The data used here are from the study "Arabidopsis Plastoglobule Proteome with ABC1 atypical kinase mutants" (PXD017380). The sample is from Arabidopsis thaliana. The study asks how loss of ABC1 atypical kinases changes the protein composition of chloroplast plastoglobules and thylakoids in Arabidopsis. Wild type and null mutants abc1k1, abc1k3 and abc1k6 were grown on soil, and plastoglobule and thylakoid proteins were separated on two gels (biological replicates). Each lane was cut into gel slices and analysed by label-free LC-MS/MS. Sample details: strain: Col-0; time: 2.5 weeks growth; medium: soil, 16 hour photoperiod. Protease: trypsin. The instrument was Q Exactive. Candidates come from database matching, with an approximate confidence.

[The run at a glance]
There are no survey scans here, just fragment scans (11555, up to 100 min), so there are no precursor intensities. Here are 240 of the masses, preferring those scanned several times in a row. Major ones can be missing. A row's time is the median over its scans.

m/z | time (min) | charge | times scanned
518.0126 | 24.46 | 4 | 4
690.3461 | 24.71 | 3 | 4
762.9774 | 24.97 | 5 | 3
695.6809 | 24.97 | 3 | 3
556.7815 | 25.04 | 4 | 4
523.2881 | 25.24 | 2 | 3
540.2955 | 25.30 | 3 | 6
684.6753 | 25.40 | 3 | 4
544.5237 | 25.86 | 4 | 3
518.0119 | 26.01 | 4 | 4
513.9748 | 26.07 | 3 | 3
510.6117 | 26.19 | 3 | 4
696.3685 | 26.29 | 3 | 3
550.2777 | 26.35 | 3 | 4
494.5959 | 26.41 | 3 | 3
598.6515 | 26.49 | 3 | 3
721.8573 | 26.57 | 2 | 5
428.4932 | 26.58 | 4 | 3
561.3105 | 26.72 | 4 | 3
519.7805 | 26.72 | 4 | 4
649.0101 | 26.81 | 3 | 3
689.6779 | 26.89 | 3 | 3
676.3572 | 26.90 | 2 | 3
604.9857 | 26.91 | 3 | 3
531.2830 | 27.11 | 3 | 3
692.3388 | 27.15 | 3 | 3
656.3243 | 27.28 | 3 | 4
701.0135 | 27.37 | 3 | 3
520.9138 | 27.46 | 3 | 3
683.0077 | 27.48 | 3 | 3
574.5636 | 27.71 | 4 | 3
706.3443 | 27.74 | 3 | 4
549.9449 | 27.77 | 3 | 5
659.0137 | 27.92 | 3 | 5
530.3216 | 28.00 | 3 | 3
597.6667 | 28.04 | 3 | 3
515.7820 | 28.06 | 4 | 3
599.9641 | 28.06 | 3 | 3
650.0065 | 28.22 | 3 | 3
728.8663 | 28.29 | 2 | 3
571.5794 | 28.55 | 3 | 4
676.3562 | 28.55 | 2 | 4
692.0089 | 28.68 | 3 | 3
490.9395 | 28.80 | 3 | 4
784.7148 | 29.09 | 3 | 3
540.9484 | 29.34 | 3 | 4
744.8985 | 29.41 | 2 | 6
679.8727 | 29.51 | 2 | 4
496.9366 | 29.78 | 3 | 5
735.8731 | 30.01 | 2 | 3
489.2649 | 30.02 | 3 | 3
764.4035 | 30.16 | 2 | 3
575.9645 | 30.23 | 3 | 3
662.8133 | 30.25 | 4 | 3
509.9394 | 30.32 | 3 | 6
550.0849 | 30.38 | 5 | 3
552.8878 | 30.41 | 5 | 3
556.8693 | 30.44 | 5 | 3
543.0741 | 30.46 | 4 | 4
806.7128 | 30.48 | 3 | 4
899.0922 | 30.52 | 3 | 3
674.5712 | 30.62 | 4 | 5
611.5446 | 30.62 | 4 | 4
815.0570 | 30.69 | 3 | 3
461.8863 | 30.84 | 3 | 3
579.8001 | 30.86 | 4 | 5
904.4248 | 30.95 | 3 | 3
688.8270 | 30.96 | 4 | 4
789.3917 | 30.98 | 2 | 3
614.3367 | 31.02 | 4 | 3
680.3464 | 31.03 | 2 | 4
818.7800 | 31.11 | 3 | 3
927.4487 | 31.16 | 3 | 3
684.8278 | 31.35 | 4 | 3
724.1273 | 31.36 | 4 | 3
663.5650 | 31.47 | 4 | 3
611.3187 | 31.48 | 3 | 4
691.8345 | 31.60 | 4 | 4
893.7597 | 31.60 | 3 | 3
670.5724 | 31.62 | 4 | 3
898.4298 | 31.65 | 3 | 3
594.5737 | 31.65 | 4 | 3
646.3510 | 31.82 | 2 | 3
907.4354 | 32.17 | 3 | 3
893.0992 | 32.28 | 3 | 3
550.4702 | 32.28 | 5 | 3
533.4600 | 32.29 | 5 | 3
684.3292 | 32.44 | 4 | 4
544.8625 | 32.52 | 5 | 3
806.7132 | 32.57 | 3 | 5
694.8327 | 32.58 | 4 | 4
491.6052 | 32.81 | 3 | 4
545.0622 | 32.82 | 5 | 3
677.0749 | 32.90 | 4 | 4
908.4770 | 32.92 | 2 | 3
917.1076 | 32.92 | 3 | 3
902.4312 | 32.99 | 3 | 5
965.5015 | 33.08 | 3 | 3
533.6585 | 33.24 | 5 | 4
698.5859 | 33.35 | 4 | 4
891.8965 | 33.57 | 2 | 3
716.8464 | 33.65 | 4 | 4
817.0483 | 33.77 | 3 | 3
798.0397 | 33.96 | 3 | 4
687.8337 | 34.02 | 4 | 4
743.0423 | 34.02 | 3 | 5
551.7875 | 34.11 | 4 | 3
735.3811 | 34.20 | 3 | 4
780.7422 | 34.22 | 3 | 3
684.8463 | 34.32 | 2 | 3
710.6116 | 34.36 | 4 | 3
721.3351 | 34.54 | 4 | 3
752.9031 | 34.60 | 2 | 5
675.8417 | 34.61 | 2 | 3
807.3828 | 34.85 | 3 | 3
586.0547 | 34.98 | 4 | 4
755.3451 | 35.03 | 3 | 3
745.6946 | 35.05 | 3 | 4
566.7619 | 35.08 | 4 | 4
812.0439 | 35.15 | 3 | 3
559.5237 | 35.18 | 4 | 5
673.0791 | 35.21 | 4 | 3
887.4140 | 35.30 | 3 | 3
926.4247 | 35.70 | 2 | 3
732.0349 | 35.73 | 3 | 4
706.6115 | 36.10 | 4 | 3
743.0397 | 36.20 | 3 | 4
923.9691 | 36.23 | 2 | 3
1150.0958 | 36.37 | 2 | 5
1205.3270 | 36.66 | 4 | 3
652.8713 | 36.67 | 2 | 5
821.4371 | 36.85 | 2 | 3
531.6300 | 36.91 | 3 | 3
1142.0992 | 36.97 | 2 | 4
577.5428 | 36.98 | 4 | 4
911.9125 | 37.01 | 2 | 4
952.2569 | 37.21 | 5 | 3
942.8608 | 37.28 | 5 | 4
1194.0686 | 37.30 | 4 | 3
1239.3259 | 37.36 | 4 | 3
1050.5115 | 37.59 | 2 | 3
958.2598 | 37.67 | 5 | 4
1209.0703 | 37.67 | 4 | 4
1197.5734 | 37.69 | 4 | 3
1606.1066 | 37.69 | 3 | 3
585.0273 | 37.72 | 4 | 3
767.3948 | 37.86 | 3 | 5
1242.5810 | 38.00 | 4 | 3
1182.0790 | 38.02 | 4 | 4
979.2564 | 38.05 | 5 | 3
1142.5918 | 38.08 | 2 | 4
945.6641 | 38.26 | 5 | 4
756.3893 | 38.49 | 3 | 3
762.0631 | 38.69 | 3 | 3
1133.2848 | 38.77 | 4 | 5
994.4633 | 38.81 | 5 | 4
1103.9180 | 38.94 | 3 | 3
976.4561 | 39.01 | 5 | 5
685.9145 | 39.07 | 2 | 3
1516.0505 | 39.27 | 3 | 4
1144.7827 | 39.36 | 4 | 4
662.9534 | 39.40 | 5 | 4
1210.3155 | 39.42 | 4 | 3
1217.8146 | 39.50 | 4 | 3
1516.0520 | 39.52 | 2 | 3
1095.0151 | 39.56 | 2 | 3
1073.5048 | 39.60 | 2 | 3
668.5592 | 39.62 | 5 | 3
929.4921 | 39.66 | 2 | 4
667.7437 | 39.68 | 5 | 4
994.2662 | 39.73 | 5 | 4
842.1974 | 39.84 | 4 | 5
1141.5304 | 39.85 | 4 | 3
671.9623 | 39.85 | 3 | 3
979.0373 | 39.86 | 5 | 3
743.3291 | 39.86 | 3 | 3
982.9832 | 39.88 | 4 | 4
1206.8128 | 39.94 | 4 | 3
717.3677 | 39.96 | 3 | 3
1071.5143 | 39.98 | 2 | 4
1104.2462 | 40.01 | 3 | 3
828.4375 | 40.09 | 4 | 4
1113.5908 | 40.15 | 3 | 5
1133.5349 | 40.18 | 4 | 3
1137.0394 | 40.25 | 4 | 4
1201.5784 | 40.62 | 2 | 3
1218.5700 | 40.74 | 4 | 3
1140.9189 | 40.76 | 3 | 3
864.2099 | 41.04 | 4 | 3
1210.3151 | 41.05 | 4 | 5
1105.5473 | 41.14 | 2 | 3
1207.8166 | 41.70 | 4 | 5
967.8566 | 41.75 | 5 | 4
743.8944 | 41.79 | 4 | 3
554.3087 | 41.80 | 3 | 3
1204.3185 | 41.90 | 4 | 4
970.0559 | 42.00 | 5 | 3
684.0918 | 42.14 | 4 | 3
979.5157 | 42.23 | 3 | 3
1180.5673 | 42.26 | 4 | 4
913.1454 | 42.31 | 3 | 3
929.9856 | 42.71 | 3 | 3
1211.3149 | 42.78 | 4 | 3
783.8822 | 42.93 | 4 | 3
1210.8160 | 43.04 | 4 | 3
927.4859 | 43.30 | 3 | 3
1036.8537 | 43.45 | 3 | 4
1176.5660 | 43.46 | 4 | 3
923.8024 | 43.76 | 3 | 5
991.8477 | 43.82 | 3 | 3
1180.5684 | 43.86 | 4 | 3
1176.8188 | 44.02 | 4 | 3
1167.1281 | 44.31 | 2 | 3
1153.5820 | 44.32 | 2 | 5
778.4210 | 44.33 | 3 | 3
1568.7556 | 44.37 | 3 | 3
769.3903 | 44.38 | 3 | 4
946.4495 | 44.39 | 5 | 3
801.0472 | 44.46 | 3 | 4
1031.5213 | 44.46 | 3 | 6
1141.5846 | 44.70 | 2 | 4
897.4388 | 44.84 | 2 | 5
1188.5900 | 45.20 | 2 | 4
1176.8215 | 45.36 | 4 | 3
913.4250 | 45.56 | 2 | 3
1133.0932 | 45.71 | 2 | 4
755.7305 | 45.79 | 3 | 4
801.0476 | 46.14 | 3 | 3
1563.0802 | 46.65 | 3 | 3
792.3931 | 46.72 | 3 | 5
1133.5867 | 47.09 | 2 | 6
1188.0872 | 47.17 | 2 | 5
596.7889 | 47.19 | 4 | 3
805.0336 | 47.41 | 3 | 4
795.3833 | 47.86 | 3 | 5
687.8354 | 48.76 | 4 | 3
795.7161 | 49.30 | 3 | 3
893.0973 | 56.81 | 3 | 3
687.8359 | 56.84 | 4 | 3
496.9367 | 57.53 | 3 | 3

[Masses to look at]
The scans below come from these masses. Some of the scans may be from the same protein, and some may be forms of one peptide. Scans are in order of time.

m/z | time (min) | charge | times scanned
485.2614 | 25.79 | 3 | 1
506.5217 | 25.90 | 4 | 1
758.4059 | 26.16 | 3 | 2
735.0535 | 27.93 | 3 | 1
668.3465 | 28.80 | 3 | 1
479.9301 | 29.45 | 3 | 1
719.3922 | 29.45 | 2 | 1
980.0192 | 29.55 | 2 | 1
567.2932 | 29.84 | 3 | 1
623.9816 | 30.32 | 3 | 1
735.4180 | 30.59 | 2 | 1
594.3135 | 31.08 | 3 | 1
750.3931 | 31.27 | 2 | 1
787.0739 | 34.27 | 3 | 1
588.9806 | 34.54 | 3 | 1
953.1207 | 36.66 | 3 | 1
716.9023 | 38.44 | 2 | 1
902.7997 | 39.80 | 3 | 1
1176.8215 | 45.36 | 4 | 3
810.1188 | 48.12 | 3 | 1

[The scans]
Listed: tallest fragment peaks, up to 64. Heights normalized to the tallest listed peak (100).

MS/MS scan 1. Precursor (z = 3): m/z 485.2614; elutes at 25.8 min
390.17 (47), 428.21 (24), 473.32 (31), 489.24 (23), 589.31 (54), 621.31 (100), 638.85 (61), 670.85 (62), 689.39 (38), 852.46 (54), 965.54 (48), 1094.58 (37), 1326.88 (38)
Ion assignments: 473.32 [y4]; 689.39 [y6]; 852.46 [y7]; 965.54 [y8]; 1094.58 [y9]; 621.31 [y10^2]; 670.85 [y11^2]; 489.24 [b4]; 589.31 [y10-CH4SO^2]; 638.85 [y11-CH4SO^2]
Candidates, best first:
1. IVM[Oxidation]ELYTDKTPK 0.99

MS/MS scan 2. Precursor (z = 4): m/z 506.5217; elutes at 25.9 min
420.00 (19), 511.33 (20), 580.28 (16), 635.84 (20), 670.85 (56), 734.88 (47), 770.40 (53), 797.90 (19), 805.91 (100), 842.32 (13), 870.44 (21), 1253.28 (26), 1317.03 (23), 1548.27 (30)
Ion assignments: 670.85 [y12^2]; 734.88 [y13^2]; 770.40 [y14^2]; 805.91 [y15^2]; 870.44 [y16^2]
Candidates, best first:
1. IVAEAAQAAARHESDKLDK 0.90

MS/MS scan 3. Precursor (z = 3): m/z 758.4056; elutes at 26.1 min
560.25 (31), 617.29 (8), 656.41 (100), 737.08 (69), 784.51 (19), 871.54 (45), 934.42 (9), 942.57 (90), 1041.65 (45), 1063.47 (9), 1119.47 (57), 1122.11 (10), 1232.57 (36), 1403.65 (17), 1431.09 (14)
Ion assignments: 656.41 [y6]; 784.51 [y7]; 871.54 [y8]; 942.57 [y9]; 1041.65 [y10]; 1119.47 [b10]; 560.25 [b10^2]; 1232.57 [b11]; 737.08 [p-CH4SO^3]
Candidates, best first:
1. AARETM[Oxidation]EEQGLVASKPVAITR 0.90

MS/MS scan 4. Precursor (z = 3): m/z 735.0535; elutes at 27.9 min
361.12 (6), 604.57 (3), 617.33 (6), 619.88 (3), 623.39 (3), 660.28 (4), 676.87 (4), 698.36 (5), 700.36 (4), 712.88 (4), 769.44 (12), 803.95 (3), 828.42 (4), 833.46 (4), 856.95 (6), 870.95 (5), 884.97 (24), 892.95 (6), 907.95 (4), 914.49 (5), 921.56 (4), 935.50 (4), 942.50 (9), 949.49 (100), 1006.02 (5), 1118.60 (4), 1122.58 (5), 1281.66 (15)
Ion assignments: 617.33 [b7]; 769.44 [b16^2]; 884.97 [b18^2]; 949.49 [b19^2]; 1006.02 [b20^2]; 361.12 [internal ADC[Propionamide]]
Candidates, best first:
1. IGSSSGKPTKPVVIADC[Propionamide]GEISS 0.35

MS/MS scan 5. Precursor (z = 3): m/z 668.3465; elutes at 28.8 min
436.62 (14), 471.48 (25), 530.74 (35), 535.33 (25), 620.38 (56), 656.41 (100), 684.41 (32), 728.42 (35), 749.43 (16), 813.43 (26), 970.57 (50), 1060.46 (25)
Ion assignments: 656.41 [y6]; 970.57 [y9]; 535.33 [y10^2]; 620.38 [y12^2]; 684.41 [y13^2]; 813.43 [y15^2]
Candidates, best first:
1. ETM[Oxidation]EEQGLVAS[Formyl]KPVAITR 0.40

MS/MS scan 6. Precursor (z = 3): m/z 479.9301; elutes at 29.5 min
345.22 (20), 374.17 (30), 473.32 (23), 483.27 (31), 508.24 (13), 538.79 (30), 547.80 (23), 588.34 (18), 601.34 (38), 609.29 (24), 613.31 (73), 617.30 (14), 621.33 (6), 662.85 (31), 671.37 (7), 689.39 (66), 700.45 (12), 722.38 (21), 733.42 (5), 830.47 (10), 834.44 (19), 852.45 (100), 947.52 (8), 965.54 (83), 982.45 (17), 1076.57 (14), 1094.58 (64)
Relative to scan 1, the neutral mass is about 15.99 Da lighter. Recurring here: that scan's y4, y6, y7, y8 and y9. Shifted by that mass, divided by the ion's charge: scan 1's y10^2 to 613.31, y11^2 to 662.85.
Ion assignments: 345.22 [y3]; 473.32 [y4]; 588.34 [y5]; 689.39 [y6]; 852.45 [y7]; 965.54 [y8]; 483.27 [y8^2]; 1094.58 [y9]; 547.80 [y9^2]; 613.31 [y10^2]; 662.85 [y11^2]; 671.37 [y6-H2O]; 834.44 [y7-H2O]; 947.52 [y8-H2O]; 1076.57 [y9-H2O]; 538.79 [y9-H2O^2]; 508.24 [internal YTDK]
Candidates, best first:
1. IVMELYTDKTPK 0.99

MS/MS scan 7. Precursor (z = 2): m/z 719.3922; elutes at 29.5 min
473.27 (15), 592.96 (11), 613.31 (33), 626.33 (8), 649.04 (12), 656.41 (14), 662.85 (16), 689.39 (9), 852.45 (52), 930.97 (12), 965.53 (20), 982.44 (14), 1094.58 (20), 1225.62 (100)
Same neutral mass as scan 6, in a different charge state and at about the same time. Shared peaks include that scan's y6, y7, y8, y9, y10^2 and y11^2.
Ion assignments: 689.39 [y6]; 852.45 [y7]; 965.53 [y8]; 1094.58 [y9]; 1225.62 [y10]; 613.31 [y10^2]; 662.85 [y11^2]
Candidates, best first:
1. IVMELYTDKTPK 0.99

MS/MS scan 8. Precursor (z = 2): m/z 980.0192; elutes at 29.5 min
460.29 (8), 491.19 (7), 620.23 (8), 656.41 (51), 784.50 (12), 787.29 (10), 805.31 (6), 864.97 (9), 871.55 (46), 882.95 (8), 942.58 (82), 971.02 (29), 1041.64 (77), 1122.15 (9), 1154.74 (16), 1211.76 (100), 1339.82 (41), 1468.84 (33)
Against scan 3, this peptide measures about 314.17 Da lighter. Recurring here: that scan's y6, y7, y8, y9 and y10. Shifted by that mass: that scan's b10 to 805.31 (b7 here).
Ion assignments: 460.29 [y4]; 656.41 [y6]; 784.50 [y7]; 871.55 [y8]; 942.58 [y9]; 1041.64 [y10]; 1154.74 [y11]; 1211.76 [y12]; 1339.82 [y13]; 1468.84 [y14]; 864.97 [y16^2]; 491.19 [b4]; 620.23 [b5]; 805.31 [b7]; 787.29 [b7-H2O]; 971.02 [p-H2O^2]
Candidates, best first:
1. ETMEEQGLVASKPVAITR 0.99

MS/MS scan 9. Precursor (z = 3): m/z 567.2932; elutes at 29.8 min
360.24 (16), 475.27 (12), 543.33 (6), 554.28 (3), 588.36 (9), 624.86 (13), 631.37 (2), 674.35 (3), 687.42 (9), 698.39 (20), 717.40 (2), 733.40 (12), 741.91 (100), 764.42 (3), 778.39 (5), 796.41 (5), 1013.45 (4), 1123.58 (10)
Ion assignments: 360.24 [y3]; 475.27 [y4]; 588.36 [y5]; 687.42 [y6]; 543.33 [y9^2]; 624.86 [y10^2]; 698.39 [y11^2]; 741.91 [y12^2]; 1013.45 [b8]; 733.40 [y12-NH3^2]
Candidates, best first:
1. GC[Carbamidomethyl]SFYRLEVIDGKR 0.99

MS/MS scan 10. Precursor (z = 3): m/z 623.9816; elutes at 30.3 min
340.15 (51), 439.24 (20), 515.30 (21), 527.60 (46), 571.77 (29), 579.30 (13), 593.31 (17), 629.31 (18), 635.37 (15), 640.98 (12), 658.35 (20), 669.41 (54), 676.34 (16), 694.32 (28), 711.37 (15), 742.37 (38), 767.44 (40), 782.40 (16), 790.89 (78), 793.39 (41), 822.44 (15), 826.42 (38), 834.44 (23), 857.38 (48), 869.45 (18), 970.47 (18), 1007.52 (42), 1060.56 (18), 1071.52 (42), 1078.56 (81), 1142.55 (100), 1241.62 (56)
Ion assignments: 579.30 [y4]; 694.32 [y5]; 857.38 [y6]; 970.47 [y7]; 1071.52 [y8]; 1142.55 [y9]; 571.77 [y9^2]; 1241.62 [y10]; 742.37 [y12^2]; 790.89 [y13^2]; 527.60 [y13^3]; 826.42 [y14^2]; 629.31 [b6]; 515.30 [y4-CH4SO]; 793.39 [y6-CH4SO]; 1007.52 [y8-CH4SO]; 1078.56 [y9-CH4SO]; 676.34 [y11-H2O^2]; 782.40 [b8-NH3]
Candidates, best first:
1. FAAPNQVATIYDM[Oxidation]KER 0.99

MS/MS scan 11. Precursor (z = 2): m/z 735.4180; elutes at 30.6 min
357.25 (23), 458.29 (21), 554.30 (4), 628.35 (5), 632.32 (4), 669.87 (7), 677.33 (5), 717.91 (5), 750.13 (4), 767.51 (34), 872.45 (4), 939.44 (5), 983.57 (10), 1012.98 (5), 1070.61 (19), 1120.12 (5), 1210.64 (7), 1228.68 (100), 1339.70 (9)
Ion assignments: 357.25 [y3]; 458.29 [y4]; 767.51 [y7]; 983.57 [y9]; 1070.61 [y10]; 1228.68 [y12]; 1210.64 [b12]; 1339.70 [y13-NH3]; 669.87 [y13-H2O^2]
Candidates, best first:
1. IQGTSTDPVITPLK 0.99

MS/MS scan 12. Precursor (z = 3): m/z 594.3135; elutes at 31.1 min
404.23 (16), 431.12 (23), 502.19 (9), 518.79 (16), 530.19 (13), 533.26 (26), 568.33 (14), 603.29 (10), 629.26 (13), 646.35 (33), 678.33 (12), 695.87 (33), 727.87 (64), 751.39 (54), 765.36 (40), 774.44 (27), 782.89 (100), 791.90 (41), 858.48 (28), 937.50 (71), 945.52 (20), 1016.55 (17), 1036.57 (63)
Ion assignments: 533.26 [y5]; 646.35 [y6]; 774.44 [y7]; 937.50 [y8]; 1036.57 [y9]; 518.79 [y9^2]; 568.33 [y10^2]; 727.87 [y13^2]; 791.90 [y14^2]; 695.87 [y13-CH4SO^2]; 782.89 [y14-H2O^2]; 629.26 [b6-NH3]
Candidates, best first:
1. VVQGM[Oxidation]DVVYKIEAEGK 0.99

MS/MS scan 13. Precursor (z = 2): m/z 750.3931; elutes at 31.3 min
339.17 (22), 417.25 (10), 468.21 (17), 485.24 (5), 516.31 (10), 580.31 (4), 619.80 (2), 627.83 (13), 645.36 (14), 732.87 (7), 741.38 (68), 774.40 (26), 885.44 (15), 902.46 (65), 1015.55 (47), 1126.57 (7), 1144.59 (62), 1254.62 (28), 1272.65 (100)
Ion assignments: 417.25 [y3]; 645.36 [y5]; 774.40 [y6]; 902.46 [y7]; 1015.55 [y8]; 1144.59 [y9]; 1272.65 [y10]; 485.24 [b4]; 885.44 [y7-NH3]; 1126.57 [y9-H2O]; 627.83 [y10-H2O^2]; 339.17 [b3-NH3]; 468.21 [b4-NH3]; 580.31 [b5-H2O]; 741.38 [p-H2O^2]
Candidates, best first:
1. QVQEIQEEVLER 0.99

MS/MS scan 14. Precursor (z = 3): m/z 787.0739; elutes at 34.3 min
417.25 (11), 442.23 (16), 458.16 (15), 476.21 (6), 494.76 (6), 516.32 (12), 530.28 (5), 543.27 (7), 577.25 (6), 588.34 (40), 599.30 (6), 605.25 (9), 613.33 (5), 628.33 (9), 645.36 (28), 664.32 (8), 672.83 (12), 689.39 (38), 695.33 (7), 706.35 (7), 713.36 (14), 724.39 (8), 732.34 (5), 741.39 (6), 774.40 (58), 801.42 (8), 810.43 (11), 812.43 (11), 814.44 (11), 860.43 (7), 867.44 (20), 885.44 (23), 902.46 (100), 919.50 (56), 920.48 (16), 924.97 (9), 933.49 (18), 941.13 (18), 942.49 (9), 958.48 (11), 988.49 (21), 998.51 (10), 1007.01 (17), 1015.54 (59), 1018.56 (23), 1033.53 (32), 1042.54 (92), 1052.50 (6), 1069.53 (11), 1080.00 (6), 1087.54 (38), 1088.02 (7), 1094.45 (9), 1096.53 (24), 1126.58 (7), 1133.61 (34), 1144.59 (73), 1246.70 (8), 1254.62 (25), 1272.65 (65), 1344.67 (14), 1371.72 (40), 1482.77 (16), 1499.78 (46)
Against scan 13, this peptide measures about 859.43 Da heavier. The peaks in common include scan 13's y3, y5, y6, y7, y8, y9 and y10. Shifted by that mass: that scan's b4 to 1344.67 (b11 here).
Ion assignments: 417.25 [y3]; 516.32 [y4]; 645.36 [y5]; 774.40 [y6]; 902.46 [y7]; 1015.54 [y8]; 1144.59 [y9]; 1272.65 [y10]; 1371.72 [y11]; 1499.78 [y12]; 814.44 [y13^2]; 942.49 [y15^2]; 1007.01 [y16^2]; 1042.54 [y17^2]; 476.21 [b4]; 732.34 [b6]; 860.43 [b7]; 988.49 [b8]; 1087.54 [b9]; 1344.67 [b11]; 672.83 [b11^2]; 628.33 [y5-NH3]; 885.44 [y7-NH3]; 998.51 [y8-NH3]; 1126.58 [y9-H2O]; 1254.62 [y10-H2O]; 1482.77 [y12-NH3]; 741.39 [y12-H2O^2]; 933.49 [y15-H2O^2]; 1033.53 [y17-H2O^2]; 1069.53 [b9-H2O]; 599.30 [b10-H2O^2]; 664.32 [b11-NH3^2]
Candidates, best first:
1. FQAEQQKQVQEIQEEVLER 0.99

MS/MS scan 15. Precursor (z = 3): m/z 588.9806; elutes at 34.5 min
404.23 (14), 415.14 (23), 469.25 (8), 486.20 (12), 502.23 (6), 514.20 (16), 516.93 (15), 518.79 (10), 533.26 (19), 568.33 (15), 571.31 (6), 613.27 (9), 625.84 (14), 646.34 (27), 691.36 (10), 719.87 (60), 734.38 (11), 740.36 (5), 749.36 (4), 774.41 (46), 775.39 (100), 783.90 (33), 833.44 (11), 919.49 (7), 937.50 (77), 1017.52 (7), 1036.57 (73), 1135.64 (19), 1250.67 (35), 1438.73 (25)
Against scan 12, this peptide measures about 16.00 Da lighter. Shared peaks include that scan's y5, y6, y8, y9, y9^2 and y10^2. Shifted by that mass, divided by the ion's charge: that scan's y13^2 to 719.87, y14^2 to 783.90.
Ion assignments: 533.26 [y5]; 646.34 [y6]; 937.50 [y8]; 469.25 [y8^2]; 1036.57 [y9]; 518.79 [y9^2]; 1135.64 [y10]; 568.33 [y10^2]; 1250.67 [y11]; 625.84 [y11^2]; 691.36 [y12^2]; 1438.73 [y13]; 719.87 [y13^2]; 783.90 [y14^2]; 833.44 [y15^2]; 919.49 [y8-H2O]; 775.39 [y14-NH3^2]; 613.27 [b6-NH3]
Candidates, best first:
1. VVQGMDVVYKIEAEGK 0.99

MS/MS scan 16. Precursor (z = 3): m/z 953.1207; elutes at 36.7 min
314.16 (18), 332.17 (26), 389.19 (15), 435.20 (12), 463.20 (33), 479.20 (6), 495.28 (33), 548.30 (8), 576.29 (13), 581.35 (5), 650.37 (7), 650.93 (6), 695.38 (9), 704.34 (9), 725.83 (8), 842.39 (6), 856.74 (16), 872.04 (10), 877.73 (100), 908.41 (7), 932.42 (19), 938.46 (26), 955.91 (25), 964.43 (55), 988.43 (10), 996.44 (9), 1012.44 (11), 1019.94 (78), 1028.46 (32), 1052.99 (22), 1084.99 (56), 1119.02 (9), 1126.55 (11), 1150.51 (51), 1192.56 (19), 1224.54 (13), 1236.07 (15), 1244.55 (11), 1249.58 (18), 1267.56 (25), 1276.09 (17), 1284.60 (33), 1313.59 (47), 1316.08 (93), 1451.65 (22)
Ion assignments: 695.38 [y6]; 938.46 [y9]; 1313.59 [y13]; 725.83 [y14^2]; 964.43 [y19^2]; 1028.46 [y20^2]; 1084.99 [y21^2]; 1150.51 [y22^2]; 1267.56 [y24^2]; 1316.08 [y25^2]; 877.73 [y25^3]; 932.42 [y19-CH4SO^2]; 955.91 [y19-NH3^2]; 1019.94 [y20-NH3^2]; 463.20 [internal PSFM]; 576.29 [internal PSFMI]
Candidates, best first:
1. IIPSFMIQGGDFTHGNGM[Oxidation]GGESIYGQK 0.90

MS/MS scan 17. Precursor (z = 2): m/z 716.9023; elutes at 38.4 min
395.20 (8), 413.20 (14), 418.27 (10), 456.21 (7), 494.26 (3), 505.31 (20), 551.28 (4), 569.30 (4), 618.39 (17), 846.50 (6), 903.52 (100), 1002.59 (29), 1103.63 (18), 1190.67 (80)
Ion assignments: 418.27 [y4]; 618.39 [y6]; 846.50 [y8]; 903.52 [y9]; 1002.59 [y10]; 1103.63 [y11]; 1190.67 [y12]; 413.20 [b4-H2O]; 569.30 [b6-H2O]
Candidates, best first:
1. IESTVGEVLSTIGK 0.99

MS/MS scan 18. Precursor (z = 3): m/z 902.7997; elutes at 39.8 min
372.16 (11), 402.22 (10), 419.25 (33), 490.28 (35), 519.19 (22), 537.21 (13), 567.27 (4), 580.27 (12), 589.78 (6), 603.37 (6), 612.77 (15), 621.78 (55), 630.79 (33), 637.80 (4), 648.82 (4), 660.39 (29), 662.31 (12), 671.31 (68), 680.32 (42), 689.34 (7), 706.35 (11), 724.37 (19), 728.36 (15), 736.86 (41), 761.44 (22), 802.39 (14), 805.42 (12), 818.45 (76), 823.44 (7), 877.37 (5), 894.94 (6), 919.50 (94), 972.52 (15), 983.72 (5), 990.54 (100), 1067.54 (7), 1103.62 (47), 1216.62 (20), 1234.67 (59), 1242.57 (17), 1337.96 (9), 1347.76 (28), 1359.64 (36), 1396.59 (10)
Ion assignments: 419.25 [y3]; 490.28 [y4]; 603.37 [y5]; 660.39 [y6]; 761.44 [y7]; 818.45 [y8]; 919.50 [y9]; 990.54 [y10]; 1103.62 [y11]; 1234.67 [y12]; 1347.76 [y13]; 537.21 [b4]; 877.37 [b7]; 580.27 [b10^2]; 630.79 [b11^2]; 1359.64 [b12]; 680.32 [b12^2]; 736.86 [b13^2]; 802.39 [b14^2]; 402.22 [y3-NH3]; 972.52 [y10-H2O]; 372.16 [b3-H2O]; 519.19 [b4-H2O]; 1242.57 [b11-H2O]; 621.78 [b11-H2O^2]; 671.31 [b12-H2O^2]; 728.36 [b13-NH3^2]
Candidates, best first:
1. EM[Oxidation]LM[Oxidation]PKDPNATVIMLATGTGIAPFR 0.99

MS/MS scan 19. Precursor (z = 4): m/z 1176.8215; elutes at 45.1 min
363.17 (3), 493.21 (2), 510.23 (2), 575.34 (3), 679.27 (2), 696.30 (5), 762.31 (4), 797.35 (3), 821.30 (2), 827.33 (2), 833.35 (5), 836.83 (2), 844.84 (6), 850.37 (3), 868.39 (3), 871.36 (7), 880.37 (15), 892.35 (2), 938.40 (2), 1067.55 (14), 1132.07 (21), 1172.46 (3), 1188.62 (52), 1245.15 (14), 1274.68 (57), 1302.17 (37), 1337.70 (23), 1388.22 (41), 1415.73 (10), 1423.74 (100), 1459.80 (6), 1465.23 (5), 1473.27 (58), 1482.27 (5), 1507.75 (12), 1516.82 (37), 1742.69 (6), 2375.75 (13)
Ion assignments: no ion series assigned
Candidates, best first: no reliable match

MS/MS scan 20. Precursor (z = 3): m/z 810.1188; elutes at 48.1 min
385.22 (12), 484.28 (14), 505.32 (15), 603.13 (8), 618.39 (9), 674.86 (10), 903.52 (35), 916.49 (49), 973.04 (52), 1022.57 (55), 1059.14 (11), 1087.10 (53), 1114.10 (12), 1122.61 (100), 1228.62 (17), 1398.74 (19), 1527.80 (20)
Ion assignments: 618.39 [y6]; 903.52 [y9]; 916.49 [y17^2]; 973.04 [y18^2]; 1022.57 [y19^2]; 1087.10 [y20^2]; 1122.61 [y21^2]; 385.22 [b4]; 484.28 [b5]; 1114.10 [y21-NH3^2]
Candidates, best first:
1. ALAEVINERIESTVGEVLSTIGK 0.90

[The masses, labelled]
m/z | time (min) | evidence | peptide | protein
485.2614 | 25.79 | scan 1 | IVM[Oxidation]ELYTDKTPK | CYP19-2
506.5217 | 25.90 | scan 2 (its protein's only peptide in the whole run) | IVAEAAQAAARHESDKLDK | NRP1 (rests on one peptide)
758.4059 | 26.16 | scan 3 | AARETM[Oxidation]EEQGLVASKPVAITR | At4g13200
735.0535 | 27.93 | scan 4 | IGSSSGKPTKPVVIADC[Propionamide]GEISS (only a guess) | CYP19-2, if the peptide is right
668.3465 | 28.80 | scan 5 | ETM[Oxidation]EEQGLVAS[Formyl]KPVAITR (only a guess) | At4g13200, if the peptide is right
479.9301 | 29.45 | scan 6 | IVMELYTDKTPK | CYP19-2
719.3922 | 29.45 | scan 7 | IVMELYTDKTPK | CYP19-2
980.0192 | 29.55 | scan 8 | ETMEEQGLVASKPVAITR | At4g13200
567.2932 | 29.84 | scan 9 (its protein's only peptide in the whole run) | GC[Carbamidomethyl]SFYRLEVIDGKR | Nuclear transport factor 2 domain-containing protein (A0A654EN51) (rests on one peptide)
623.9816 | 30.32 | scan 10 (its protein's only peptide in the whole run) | FAAPNQVATIYDM[Oxidation]KER | PNSL1 (rests on one peptide)
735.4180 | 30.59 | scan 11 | IQGTSTDPVITPLK | At5g50100
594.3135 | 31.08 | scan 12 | VVQGM[Oxidation]DVVYKIEAEGK | CYP19-4
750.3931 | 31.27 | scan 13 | QVQEIQEEVLER | At4g13200
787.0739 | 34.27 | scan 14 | FQAEQQKQVQEIQEEVLER | At4g13200
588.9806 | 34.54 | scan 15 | VVQGMDVVYKIEAEGK | CYP19-4
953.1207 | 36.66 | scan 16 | IIPSFMIQGGDFTHGNGM[Oxidation]GGESIYGQK | CYP19-4
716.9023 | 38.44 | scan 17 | IESTVGEVLSTIGK | At4g13200
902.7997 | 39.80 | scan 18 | EM[Oxidation]LM[Oxidation]PKDPNATVIMLATGTGIAPFR | LFNR2
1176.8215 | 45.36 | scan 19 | unlabelled | -
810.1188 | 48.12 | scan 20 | ALAEVINERIESTVGEVLSTIGK | At4g13200

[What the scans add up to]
- Scans 3, 8, 13, 14, 17 and 20: 6 peptides of Uncharacterized protein At4g13200, chloroplastic (At4g13200, Q8LDV3). These scans cover residues 81-122 and 130-150 of its 185 residues. Scan 5 may belong here too.
- Scans 12, 15 and 16: 2 peptides of Peptidyl-prolyl cis-trans isomerase CYP19-4 (CYP19-4, Q8LDP4). These scans cover residues 91-117 and 167-182 of its 201 residues.